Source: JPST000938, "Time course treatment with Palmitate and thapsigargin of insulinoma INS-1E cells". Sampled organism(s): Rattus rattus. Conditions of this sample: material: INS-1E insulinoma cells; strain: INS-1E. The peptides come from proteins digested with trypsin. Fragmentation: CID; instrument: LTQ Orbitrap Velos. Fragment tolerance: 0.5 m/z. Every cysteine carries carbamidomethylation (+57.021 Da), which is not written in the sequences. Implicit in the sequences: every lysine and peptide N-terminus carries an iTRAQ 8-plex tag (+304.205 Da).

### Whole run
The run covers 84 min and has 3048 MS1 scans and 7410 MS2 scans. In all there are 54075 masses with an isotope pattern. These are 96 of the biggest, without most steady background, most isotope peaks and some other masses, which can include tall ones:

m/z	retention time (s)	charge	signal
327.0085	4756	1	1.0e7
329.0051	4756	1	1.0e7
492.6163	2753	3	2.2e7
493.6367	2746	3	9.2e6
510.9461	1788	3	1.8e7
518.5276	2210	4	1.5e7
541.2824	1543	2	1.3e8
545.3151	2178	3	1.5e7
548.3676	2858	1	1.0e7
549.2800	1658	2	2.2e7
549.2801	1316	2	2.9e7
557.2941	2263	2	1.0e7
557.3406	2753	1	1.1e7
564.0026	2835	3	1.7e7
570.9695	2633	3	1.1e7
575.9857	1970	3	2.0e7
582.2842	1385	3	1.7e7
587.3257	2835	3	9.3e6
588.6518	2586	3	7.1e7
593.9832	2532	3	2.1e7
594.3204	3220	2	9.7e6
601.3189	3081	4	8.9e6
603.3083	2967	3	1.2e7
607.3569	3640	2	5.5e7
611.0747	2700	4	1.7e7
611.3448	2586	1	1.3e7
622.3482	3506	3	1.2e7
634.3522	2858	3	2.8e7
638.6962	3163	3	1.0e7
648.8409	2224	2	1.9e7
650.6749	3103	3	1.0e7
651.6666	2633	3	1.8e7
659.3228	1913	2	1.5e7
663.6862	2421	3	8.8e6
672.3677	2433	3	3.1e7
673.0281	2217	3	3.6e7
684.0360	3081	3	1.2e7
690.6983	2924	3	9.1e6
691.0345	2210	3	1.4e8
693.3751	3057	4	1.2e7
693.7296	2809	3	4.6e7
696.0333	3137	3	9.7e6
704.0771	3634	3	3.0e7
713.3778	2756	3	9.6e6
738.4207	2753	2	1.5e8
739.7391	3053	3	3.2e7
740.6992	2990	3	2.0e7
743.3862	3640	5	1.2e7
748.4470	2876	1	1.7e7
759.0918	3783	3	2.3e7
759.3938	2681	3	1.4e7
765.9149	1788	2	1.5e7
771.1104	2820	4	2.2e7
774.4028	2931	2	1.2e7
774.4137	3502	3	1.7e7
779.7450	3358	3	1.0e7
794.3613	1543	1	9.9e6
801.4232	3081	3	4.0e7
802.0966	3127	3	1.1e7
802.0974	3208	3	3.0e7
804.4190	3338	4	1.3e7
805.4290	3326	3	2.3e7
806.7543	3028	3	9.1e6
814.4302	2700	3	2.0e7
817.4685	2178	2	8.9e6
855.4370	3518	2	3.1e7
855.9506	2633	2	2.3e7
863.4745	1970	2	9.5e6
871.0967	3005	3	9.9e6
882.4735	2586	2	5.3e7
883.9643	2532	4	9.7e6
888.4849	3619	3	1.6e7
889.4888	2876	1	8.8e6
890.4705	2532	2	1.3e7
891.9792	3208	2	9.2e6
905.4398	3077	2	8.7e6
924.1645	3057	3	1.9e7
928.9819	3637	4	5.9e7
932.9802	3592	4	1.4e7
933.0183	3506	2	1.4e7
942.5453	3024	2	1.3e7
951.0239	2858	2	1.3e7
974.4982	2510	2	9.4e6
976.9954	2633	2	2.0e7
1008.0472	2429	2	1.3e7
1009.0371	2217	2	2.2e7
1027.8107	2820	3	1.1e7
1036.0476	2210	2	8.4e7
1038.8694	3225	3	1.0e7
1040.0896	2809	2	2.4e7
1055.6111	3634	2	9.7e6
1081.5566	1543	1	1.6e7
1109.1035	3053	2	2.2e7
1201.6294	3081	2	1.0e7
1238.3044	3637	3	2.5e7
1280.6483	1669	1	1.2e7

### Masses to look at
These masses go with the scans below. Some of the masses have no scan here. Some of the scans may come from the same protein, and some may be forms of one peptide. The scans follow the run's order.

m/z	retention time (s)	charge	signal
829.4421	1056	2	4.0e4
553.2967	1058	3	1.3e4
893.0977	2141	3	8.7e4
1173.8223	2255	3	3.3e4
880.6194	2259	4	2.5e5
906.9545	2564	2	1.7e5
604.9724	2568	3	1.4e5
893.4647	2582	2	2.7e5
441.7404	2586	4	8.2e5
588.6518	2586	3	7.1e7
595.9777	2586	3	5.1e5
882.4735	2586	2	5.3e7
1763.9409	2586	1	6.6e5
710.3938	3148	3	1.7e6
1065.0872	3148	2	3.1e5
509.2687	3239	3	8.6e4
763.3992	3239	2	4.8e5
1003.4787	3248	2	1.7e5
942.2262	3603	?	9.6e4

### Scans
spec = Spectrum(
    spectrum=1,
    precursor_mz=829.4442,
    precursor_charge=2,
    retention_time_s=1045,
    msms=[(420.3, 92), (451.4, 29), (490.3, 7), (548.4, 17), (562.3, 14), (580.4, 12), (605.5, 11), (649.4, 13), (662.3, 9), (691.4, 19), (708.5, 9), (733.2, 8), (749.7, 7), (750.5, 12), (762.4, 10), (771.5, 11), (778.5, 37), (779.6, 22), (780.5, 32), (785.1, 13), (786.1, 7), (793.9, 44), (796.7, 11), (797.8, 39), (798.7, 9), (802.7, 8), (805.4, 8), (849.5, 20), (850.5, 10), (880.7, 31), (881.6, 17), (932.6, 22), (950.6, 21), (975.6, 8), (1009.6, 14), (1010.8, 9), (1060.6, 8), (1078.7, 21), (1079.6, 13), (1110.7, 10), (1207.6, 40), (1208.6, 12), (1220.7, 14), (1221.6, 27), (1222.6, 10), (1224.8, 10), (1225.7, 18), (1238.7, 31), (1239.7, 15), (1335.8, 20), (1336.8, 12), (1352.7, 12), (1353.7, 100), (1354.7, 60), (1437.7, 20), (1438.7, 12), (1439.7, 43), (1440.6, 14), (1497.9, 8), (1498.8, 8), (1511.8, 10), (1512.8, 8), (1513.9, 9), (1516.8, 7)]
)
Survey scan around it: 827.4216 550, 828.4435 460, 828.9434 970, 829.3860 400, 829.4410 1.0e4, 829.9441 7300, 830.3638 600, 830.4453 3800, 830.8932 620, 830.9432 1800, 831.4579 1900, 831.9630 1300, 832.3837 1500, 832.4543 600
Candidates:
* DQTEATQEK - 99%
Interpreted peaks: {"b1": 420.3, "y1": 451.4, "b2": 548.4, "y2": 580.4, "b3": 649.4, "y3": 708.5, "a4": 750.5, "b4": 778.5, "b4 M+1": 779.6, "b5": 849.5, "b5 M+1": 850.5, "y5": 880.7, "y5 M+1": 881.6, "b6-H2O": 932.6, "b6": 950.6, "y6": 1009.6, "y6 M+1": 1010.8, "b7-H2O": 1060.6, "b7": 1078.7, "b7 M+1": 1079.6, "y7": 1110.7, "b8": 1207.6, "b8 M+1": 1208.6, "y8-H2O": 1220.7, "y8": 1238.7, "y8 M+1": 1239.7}

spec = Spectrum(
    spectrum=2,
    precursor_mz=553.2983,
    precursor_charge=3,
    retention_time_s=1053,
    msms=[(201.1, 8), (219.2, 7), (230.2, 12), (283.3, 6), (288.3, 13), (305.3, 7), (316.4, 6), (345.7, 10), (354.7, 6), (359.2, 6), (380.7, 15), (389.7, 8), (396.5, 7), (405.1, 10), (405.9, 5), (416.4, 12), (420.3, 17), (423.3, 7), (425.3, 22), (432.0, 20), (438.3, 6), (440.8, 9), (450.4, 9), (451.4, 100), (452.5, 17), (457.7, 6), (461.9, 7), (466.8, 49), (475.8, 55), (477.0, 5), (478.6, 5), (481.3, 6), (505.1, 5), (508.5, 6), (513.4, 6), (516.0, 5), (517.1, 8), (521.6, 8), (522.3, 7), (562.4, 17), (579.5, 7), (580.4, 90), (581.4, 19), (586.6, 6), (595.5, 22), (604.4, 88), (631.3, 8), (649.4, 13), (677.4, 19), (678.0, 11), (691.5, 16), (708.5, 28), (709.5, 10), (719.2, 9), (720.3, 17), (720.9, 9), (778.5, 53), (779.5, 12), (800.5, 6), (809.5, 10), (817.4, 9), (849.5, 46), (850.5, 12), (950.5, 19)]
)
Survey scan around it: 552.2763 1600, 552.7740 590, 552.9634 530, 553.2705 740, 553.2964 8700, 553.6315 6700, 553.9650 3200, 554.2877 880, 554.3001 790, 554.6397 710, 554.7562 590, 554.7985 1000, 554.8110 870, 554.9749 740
The same neutral mass as scan 1, in a different charge state and at about the same time. The peaks in common include scan 1's b1, b3, b4, b5, b6, y1, y2 and y3.
Candidates:
* DQTEATQEK - 99%
Interpreted peaks: {"y3++": 354.7, "b4-H2O++": 380.7, "b4++": 389.7, "y4++": 405.1, "b5-H2O++": 416.4, "b1": 420.3, "b5++": 425.3, "y5++": 440.8, "y1": 451.4, "y1 M+1": 452.5, "b6-H2O++": 466.8, "b6++": 475.8, "y2-H2O": 562.4, "y2": 580.4, "y2 M+1": 581.4, "b8-H2O++": 595.5, "b8++": 604.4, "b3-H2O": 631.3, "b3": 649.4, "y3-NH3": 691.5, "y3": 708.5, "y3 M+1": 709.5, "b4": 778.5, "b4 M+1": 779.5, "y4": 809.5, "b5": 849.5, "b5 M+1": 850.5, "b6": 950.5}

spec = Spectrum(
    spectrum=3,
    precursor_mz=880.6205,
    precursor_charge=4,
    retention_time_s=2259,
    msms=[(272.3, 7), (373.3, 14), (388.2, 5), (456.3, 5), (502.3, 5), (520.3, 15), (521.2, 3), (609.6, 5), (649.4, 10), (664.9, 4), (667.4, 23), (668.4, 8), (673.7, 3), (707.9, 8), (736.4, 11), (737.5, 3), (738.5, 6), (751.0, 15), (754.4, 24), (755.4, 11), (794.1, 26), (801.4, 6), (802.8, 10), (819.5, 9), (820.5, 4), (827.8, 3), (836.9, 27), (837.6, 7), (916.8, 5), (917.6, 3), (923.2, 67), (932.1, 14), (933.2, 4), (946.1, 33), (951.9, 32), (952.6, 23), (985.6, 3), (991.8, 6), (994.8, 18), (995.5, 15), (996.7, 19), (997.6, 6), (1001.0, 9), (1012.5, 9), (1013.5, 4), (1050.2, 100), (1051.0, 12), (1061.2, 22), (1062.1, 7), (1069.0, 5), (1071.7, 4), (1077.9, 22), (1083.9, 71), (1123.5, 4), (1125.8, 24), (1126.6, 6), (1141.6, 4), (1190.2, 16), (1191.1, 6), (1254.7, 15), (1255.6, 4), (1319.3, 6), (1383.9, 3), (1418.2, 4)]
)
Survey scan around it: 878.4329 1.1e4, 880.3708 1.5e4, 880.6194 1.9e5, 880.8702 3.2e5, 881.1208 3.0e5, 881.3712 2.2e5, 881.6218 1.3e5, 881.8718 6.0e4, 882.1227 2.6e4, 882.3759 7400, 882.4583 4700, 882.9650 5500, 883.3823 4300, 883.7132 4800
Candidates:
* TRQHCTEEEEEEEEEEEEESFM[Oxidation]TPR - 99%
Interpreted peaks: {"y2": 272.3, "y3": 373.3, "y4-H2O": 502.3, "y4": 520.3, "y4 M+1": 521.2, "b7++": 609.6, "y5-H2O": 649.4, "y5": 667.4, "y5 M+1": 668.4, "b14+++": 707.9, "y6-H2O": 736.4, "y6-H2O M+1": 737.5, "b9++": 738.5, "b15+++": 751.0, "y6": 754.4, "y6 M+1": 755.4, "b16+++ or b10-H2O++": 794.1, "b10++": 802.8, "b17+++": 836.9, "b19+++ or b12-H2O++": 923.2, "b12++": 932.1, "b20+++": 951.9, "y8-NH3": 995.5, "b13++": 996.7, "b21+++": 1001.0, "y8": 1012.5, "y8 M+1": 1013.5, "b22+++": 1050.2, "b14++": 1061.2, "b6-NH3": 1071.7, "b23+++": 1083.9, "y9-H2O": 1123.5, "b15++": 1125.8, "y9": 1141.6, "b16++": 1190.2, "b17++": 1254.7, "b18++": 1319.3, "b19++": 1383.9, "b20-H2O++": 1418.2}

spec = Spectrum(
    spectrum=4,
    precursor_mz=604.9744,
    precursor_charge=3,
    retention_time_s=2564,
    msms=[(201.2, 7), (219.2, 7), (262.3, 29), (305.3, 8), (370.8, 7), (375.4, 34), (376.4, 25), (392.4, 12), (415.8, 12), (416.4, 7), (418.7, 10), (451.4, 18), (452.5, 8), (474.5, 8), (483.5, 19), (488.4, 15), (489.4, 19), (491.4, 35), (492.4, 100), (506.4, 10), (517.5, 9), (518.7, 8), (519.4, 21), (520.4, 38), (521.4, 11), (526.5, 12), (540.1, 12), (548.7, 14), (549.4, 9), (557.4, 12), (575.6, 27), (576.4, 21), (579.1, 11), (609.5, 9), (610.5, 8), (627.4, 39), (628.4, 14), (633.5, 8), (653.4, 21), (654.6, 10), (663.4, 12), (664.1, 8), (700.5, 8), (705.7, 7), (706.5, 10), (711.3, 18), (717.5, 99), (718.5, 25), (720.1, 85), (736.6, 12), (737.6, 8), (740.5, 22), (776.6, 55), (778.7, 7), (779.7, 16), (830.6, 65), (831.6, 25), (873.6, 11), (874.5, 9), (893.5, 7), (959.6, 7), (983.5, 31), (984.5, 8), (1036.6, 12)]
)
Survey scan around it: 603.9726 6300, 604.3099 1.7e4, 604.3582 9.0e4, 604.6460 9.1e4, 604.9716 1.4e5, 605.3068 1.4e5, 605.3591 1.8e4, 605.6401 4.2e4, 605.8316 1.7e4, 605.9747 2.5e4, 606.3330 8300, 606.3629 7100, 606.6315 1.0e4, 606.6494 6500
Candidates:
* SGGM[Oxidation]SNELNN[Deamidated]IISR - 75%
* SGGM[Oxidation]SNELN[Deamidated]NIISR - 25%
The site of the modification is ambiguous.
Interpreted peaks under the best match: {"y2": 262.3, "b5++": 370.8, "y3": 375.4, "b1": 392.4, "y7++": 415.8, "b7-H2O++": 483.5, "y4": 488.4, "b7++": 492.4, "b3": 506.4, "b8-H2O++": 540.1, "b4": 653.4, "b10++": 663.4, "y6-NH3": 700.5, "y6": 717.5, "y6 M+1": 718.5, "b11++": 720.1, "b5": 740.5, "b12++": 776.6, "y7": 830.6, "y7 M+1": 831.6, "y8": 959.6, "b7": 983.5, "b7 M+1": 984.5}

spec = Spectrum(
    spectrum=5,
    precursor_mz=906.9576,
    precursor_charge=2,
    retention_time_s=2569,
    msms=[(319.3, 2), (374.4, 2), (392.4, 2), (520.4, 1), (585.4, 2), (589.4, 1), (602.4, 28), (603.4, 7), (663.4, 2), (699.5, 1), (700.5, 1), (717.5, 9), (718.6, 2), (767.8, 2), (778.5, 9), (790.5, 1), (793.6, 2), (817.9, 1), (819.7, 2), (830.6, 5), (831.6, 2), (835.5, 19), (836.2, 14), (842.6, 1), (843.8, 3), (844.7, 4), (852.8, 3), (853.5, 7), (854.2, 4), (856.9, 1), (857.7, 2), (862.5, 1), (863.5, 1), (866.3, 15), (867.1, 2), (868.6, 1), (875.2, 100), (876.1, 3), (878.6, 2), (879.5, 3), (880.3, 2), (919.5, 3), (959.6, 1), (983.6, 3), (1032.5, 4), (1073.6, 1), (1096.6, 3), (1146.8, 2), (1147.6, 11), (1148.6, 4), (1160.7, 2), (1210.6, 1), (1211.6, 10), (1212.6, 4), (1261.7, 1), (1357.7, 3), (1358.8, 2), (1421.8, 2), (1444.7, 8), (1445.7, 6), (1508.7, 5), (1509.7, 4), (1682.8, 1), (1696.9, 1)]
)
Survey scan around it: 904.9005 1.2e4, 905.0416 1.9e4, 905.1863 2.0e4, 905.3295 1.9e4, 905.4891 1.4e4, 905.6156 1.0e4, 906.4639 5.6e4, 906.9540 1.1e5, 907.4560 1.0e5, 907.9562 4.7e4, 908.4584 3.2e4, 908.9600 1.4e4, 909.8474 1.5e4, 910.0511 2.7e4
Candidates:
* SGGM[Oxidation]SNELN[Deamidated]NIISR - 90%
* SGGM[Oxidation]SNELNN[Deamidated]IISR - 5%
The site of the modification is ambiguous.
Interpreted peaks under the best match: {"y5": 602.4, "y5 M+1": 603.4, "y6": 717.5, "y6 M+1": 718.6, "y7": 830.6, "y7 M+1": 831.6, "b7": 983.6, "b8": 1096.6, "y10": 1160.7, "b9": 1211.6, "b9 M+1": 1212.6}

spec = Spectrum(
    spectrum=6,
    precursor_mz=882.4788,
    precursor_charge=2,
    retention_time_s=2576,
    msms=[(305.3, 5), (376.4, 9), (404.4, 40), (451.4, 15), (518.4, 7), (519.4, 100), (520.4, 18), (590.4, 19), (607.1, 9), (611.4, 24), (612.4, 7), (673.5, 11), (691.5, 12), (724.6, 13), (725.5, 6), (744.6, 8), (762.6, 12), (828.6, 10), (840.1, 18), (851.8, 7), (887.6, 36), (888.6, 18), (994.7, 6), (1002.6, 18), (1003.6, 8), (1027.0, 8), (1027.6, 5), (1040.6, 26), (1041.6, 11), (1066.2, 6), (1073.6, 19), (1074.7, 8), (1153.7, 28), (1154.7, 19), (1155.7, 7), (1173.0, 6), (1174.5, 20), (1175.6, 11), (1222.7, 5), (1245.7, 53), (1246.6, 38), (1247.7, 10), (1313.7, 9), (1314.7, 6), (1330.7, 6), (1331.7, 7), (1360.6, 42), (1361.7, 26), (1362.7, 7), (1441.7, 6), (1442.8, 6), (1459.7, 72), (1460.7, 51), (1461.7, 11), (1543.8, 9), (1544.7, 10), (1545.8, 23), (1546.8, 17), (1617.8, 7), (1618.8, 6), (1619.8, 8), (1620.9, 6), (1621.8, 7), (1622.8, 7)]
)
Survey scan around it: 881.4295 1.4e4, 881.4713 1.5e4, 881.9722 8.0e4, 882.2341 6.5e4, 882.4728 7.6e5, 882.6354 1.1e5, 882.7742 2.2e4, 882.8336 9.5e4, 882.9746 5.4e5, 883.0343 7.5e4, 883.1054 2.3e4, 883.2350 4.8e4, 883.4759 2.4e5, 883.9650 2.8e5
Candidates:
* VDATADYICK - 99%
Interpreted peaks: {"a1": 376.4, "b1": 404.4, "y1": 451.4, "b2": 519.4, "b2 M+1": 520.4, "b3": 590.4, "y2": 611.4, "y2 M+1": 612.4, "b4-H2O": 673.5, "b4": 691.5, "y3": 724.6, "y3 M+1": 725.5, "b5-H2O": 744.6, "b5": 762.6, "y4": 887.6, "y4 M+1": 888.6, "y5": 1002.6, "y5 M+1": 1003.6, "b7": 1040.6, "b7 M+1": 1041.6, "y6": 1073.6, "y6 M+1": 1074.7, "b8": 1153.7, "b8 M+1": 1154.7, "y8": 1245.7, "y8 M+1": 1246.6, "b9": 1313.7, "b9 M+1": 1314.7, "y9": 1360.6, "y9 M+1": 1361.7}

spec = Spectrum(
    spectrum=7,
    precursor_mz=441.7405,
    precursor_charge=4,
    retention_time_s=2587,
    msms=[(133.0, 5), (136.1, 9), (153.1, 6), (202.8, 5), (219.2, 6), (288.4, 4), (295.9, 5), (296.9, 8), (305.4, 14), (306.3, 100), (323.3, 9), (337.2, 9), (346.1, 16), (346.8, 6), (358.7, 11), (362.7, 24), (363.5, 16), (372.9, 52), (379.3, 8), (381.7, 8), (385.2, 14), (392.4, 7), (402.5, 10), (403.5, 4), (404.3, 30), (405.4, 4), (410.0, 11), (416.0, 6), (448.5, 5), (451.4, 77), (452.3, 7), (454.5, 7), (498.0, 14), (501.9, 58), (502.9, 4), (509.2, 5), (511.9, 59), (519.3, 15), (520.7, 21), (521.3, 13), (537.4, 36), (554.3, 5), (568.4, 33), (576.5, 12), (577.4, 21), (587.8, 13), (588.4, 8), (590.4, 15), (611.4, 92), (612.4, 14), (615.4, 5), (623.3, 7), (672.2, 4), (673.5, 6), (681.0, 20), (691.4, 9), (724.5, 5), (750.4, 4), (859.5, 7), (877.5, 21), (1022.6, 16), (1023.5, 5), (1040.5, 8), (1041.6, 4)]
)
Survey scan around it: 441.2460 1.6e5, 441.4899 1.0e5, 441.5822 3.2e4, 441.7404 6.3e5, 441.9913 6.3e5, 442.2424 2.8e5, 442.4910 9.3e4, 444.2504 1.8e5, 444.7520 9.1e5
The same neutral mass as scan 6, in a different charge state and at about the same time. Recurring here: that scan's b1, b2, b3, b4, b7, y1, y2 and y3.
Candidates:
* VDATADYICK - 99%
Interpreted peaks: {"Imm-Y": 136.1, "y2++": 306.3, "y3++": 362.7, "b5-H2O++": 372.9, "b5++": 381.7, "b1": 404.3, "b1 M+1": 405.4, "y1": 451.4, "y1 M+1": 452.3, "y5++": 501.9, "b7-H2O++": 511.9, "b2": 519.3, "b7++": 520.7, "y6++": 537.4, "b8-H2O++": 568.4, "b8++": 577.4, "y7++": 587.8, "b3": 590.4, "y2": 611.4, "y2 M+1": 612.4, "b4-H2O": 673.5, "y9++": 681.0, "b4": 691.4, "y3": 724.5, "b6-H2O": 859.5, "b6": 877.5, "b7-H2O": 1022.6, "b7-H2O M+1": 1023.5, "b7": 1040.5, "b7 M+1": 1041.6}

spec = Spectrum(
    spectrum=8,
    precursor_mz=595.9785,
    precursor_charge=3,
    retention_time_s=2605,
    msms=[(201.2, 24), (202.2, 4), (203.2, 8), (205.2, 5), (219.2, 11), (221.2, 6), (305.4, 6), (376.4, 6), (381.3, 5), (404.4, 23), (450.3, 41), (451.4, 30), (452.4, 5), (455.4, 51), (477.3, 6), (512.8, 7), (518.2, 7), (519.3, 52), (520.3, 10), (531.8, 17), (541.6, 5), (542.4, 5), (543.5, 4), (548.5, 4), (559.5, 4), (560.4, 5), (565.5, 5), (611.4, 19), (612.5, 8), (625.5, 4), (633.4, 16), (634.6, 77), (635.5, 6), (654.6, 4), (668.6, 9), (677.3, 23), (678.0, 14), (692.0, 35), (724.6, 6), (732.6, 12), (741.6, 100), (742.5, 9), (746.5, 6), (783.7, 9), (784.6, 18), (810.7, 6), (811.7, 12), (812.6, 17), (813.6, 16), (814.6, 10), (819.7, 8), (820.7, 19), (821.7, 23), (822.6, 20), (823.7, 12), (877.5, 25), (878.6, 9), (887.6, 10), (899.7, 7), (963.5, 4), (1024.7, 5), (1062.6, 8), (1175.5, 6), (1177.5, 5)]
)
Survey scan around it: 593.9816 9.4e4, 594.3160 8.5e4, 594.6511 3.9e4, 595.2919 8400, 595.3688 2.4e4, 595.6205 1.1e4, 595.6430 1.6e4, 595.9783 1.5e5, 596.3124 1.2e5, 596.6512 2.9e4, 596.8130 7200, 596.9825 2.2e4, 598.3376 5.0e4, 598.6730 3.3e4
Against scan 6, the neutral mass is about 21.97 Da heavier. Shared peaks include that scan's b1, b2, y2, y3 and y4. Moved by the same mass: that scan's b7 to 1062.6, b8 to 1175.5, y5 to 1024.7.
Candidates:
* VDATADYICK and a sodium ion in place of a proton (+21.982 Da), position not fixed by the fragments - 90%
Interpreted peaks: {"a1": 376.4, "b1": 404.4, "b6++": 450.3, "y5++": 512.8, "b2": 519.3, "b2 M+1": 520.3, "b7++": 531.8, "y6++": 548.5, "y2": 611.4, "y2 M+1": 612.5, "y8-H2O++": 625.5, "y8++": 634.6, "b9++": 668.6, "y9++": 692.0, "y3": 724.6, "y4": 887.6, "b6": 899.7, "y5": 1024.7, "b7": 1062.6, "b8": 1175.5}

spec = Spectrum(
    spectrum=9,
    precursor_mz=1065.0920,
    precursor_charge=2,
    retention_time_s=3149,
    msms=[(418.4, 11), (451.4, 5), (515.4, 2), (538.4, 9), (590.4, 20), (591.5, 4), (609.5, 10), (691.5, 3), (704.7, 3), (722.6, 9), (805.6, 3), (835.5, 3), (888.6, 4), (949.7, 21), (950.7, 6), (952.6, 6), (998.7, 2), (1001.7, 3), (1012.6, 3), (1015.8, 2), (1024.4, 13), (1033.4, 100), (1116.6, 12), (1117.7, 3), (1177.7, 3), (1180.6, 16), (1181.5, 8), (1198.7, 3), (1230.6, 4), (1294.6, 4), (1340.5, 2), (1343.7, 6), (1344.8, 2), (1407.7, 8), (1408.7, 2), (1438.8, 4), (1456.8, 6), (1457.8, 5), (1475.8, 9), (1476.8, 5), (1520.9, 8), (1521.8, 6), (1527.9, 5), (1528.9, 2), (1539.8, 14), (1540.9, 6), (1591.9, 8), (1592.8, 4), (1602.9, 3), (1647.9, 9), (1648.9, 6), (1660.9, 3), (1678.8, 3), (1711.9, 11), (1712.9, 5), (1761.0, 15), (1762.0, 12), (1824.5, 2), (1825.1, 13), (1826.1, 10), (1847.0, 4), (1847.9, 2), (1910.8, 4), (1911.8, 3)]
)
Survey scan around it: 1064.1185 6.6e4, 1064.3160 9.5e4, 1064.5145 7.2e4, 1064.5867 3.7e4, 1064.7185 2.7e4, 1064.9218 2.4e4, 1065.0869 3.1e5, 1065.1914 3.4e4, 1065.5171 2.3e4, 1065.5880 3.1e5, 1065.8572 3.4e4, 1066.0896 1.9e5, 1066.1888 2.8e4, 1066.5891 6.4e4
Candidates:
* IGN[Deamidated]TGGM[Oxidation]LDNILASK - 99%
Interpreted peaks: {"b1": 418.4, "y1": 451.4, "y2": 538.4, "b3": 590.4, "y3": 609.5, "y4": 722.6, "b6": 805.6, "y5": 835.5, "y6": 949.7, "y6 M+1": 950.7, "b7": 952.6, "y8": 1177.7, "b9": 1180.6, "b9 M+1": 1181.5, "b10": 1294.6, "b11": 1407.7, "b11 M+1": 1408.7, "y11": 1438.8, "b12": 1520.9, "y12": 1539.8, "y12 M+1": 1540.9, "b13": 1591.9, "b13 M+1": 1592.8, "b14-H2O": 1660.9, "b14": 1678.8, "y14": 1711.9, "y14 M+1": 1712.9}

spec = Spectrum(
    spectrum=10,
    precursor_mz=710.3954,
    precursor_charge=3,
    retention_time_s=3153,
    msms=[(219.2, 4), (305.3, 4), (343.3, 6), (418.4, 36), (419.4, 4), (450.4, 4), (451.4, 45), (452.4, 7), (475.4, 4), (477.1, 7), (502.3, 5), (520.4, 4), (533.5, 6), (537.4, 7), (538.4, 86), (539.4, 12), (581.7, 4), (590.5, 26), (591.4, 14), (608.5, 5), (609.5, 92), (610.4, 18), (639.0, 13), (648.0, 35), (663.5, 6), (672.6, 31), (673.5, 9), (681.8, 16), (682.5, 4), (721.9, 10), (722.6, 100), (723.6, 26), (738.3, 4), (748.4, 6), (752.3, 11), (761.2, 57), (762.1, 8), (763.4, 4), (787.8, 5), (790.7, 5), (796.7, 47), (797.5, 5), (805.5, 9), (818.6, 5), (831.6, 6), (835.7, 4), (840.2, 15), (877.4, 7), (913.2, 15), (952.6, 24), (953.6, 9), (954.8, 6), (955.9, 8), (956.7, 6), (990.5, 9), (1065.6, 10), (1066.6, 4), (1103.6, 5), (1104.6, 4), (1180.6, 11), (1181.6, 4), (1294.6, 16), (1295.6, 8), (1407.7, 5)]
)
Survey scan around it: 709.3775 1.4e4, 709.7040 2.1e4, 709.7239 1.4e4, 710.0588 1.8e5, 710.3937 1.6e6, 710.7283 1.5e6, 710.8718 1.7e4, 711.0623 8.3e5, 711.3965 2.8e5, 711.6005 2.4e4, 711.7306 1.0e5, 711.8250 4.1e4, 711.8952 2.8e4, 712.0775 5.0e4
The same neutral mass as scan 9, at another charge and at about the same time. The peaks in common include that scan's b9, b10, b11, y1, y2, y3, y4 and y5.
Candidates:
* IGN[Deamidated]TGGM[Oxidation]LDNILASK - 95%
Interpreted peaks: {"y3++": 305.3, "b1": 418.4, "b1 M+1": 419.4, "y1": 451.4, "y1 M+1": 452.4, "b2": 475.4, "b7++": 477.1, "y2-H2O": 520.4, "y2": 538.4, "y2 M+1": 539.4, "b3": 590.5, "y3": 609.5, "y3 M+1": 610.4, "b10-H2O++": 639.0, "b10++": 648.0, "y10-H2O++": 682.5, "y4": 722.6, "y4 M+1": 723.6, "b5": 748.4, "b12++": 761.2, "b13++": 796.7, "b6": 805.5, "y5-NH3": 818.6, "y5": 835.7, "b14++": 840.2, "b7": 952.6, "b7 M+1": 953.6, "b8": 1065.6, "b8 M+1": 1066.6, "b9": 1180.6, "b9 M+1": 1181.6, "b10": 1294.6, "b10 M+1": 1295.6, "b11": 1407.7}

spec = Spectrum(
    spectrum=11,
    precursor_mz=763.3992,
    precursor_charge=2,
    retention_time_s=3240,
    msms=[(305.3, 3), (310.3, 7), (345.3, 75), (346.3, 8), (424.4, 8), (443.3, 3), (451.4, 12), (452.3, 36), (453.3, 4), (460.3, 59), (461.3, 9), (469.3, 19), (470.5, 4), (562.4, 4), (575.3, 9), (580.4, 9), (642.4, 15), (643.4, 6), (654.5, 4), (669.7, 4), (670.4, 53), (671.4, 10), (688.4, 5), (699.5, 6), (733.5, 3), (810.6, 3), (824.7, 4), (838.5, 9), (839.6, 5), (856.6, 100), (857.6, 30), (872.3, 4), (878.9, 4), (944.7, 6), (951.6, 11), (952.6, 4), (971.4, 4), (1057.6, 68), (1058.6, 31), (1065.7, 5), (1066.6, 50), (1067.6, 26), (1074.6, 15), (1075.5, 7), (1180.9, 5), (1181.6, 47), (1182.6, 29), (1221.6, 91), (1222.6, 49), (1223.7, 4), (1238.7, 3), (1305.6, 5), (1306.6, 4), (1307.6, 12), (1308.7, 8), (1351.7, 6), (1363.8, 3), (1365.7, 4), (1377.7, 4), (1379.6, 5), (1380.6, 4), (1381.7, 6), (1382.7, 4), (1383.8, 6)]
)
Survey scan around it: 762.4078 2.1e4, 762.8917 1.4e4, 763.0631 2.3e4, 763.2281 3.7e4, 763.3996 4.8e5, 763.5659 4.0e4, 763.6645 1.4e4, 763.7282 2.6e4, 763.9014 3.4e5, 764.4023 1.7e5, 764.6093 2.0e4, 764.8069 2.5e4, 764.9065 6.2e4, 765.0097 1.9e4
Candidates:
* FW[Dioxidation]PAIDDGLR - 90%
Interpreted peaks: {"y3": 345.3, "a1": 424.4, "y4-NH3": 443.3, "b1": 452.3, "b1 M+1": 453.3, "y4": 460.3, "y4 M+1": 461.3, "y5": 575.3, "a2": 642.4, "b2": 670.4, "y6": 688.4, "a4": 810.6, "b4": 838.5, "y8": 856.6, "y8 M+1": 857.6, "b5": 951.6, "b5 M+1": 952.6, "y9-NH3": 1057.6, "y9-NH3 M+1": 1058.6, "b6": 1066.6, "b6 M+1": 1067.6, "y9": 1074.6, "y9 M+1": 1075.5, "b7": 1181.6, "b7 M+1": 1182.6, "b8": 1238.7, "b9": 1351.7}

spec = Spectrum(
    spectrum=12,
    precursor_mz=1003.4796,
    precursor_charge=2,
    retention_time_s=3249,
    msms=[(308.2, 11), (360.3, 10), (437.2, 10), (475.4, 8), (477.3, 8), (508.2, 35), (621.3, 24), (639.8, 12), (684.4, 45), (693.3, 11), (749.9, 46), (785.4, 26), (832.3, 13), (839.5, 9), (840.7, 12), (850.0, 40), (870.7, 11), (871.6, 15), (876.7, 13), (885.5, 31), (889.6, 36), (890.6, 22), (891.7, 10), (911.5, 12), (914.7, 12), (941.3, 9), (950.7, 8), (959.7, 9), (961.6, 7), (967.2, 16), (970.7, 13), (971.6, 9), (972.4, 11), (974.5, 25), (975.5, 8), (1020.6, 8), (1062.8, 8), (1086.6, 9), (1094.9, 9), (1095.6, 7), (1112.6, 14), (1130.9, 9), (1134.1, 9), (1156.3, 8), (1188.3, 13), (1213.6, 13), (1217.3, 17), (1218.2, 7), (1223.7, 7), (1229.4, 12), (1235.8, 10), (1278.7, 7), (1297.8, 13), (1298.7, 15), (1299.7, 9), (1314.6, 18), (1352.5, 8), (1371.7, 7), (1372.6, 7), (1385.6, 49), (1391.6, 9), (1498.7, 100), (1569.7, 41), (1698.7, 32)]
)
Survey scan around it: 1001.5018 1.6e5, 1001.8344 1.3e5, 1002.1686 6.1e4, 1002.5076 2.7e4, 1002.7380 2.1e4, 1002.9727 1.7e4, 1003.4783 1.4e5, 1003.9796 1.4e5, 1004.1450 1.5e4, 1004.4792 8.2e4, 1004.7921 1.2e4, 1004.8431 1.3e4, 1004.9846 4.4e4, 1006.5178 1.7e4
Candidates: no peptide assigned

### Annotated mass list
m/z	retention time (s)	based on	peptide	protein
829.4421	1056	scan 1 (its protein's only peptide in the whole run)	DQTEATQEK	Osbpl8 (rests on one peptide)
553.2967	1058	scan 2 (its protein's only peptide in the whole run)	DQTEATQEK	Osbpl8 (rests on one peptide)
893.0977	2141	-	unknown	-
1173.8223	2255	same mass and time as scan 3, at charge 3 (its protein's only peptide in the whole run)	TRQHCTEEEEEEEEEEEEESFM[Oxidation]TPR	Ppp4r2 (rests on one peptide)
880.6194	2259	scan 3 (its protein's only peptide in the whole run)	TRQHCTEEEEEEEEEEEEESFM[Oxidation]TPR	Ppp4r2 (rests on one peptide)
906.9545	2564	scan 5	SGGM[Oxidation]SNELN[Deamidated]NIISR (site uncertain)	Acly
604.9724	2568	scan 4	SGGM[Oxidation]SNELNN[Deamidated]IISR (site uncertain)	Acly
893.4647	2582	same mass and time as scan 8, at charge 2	VDATADYICK, carrying a sodium ion in place of a proton (+21.982 Da) at an undetermined site	Acly
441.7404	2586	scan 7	VDATADYICK	Acly
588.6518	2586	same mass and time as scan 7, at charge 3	VDATADYICK	Acly
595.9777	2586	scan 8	VDATADYICK with a sodium ion in place of a proton (+21.982 Da) (unlocalised)	Acly
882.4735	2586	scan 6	VDATADYICK	Acly
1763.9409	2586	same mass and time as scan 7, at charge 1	VDATADYICK	Acly
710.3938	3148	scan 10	IGN[Deamidated]TGGM[Oxidation]LDNILASK	Acly
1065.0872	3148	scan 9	IGN[Deamidated]TGGM[Oxidation]LDNILASK	Acly
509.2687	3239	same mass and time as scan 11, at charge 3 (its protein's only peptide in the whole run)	FW[Dioxidation]PAIDDGLR	Pld3 (rests on one peptide)
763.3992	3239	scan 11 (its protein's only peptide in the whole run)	FW[Dioxidation]PAIDDGLR	Pld3 (rests on one peptide)
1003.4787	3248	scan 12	unknown	-
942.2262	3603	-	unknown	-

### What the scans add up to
- Scans 4, 5, 6, 7, 8, 9 and 10: 3 peptides of ATP-citrate synthase (Acly, P16638, Rattus norvegicus). These scans cover residues 221-230, 635-649 and 662-675 of its 1100 residues.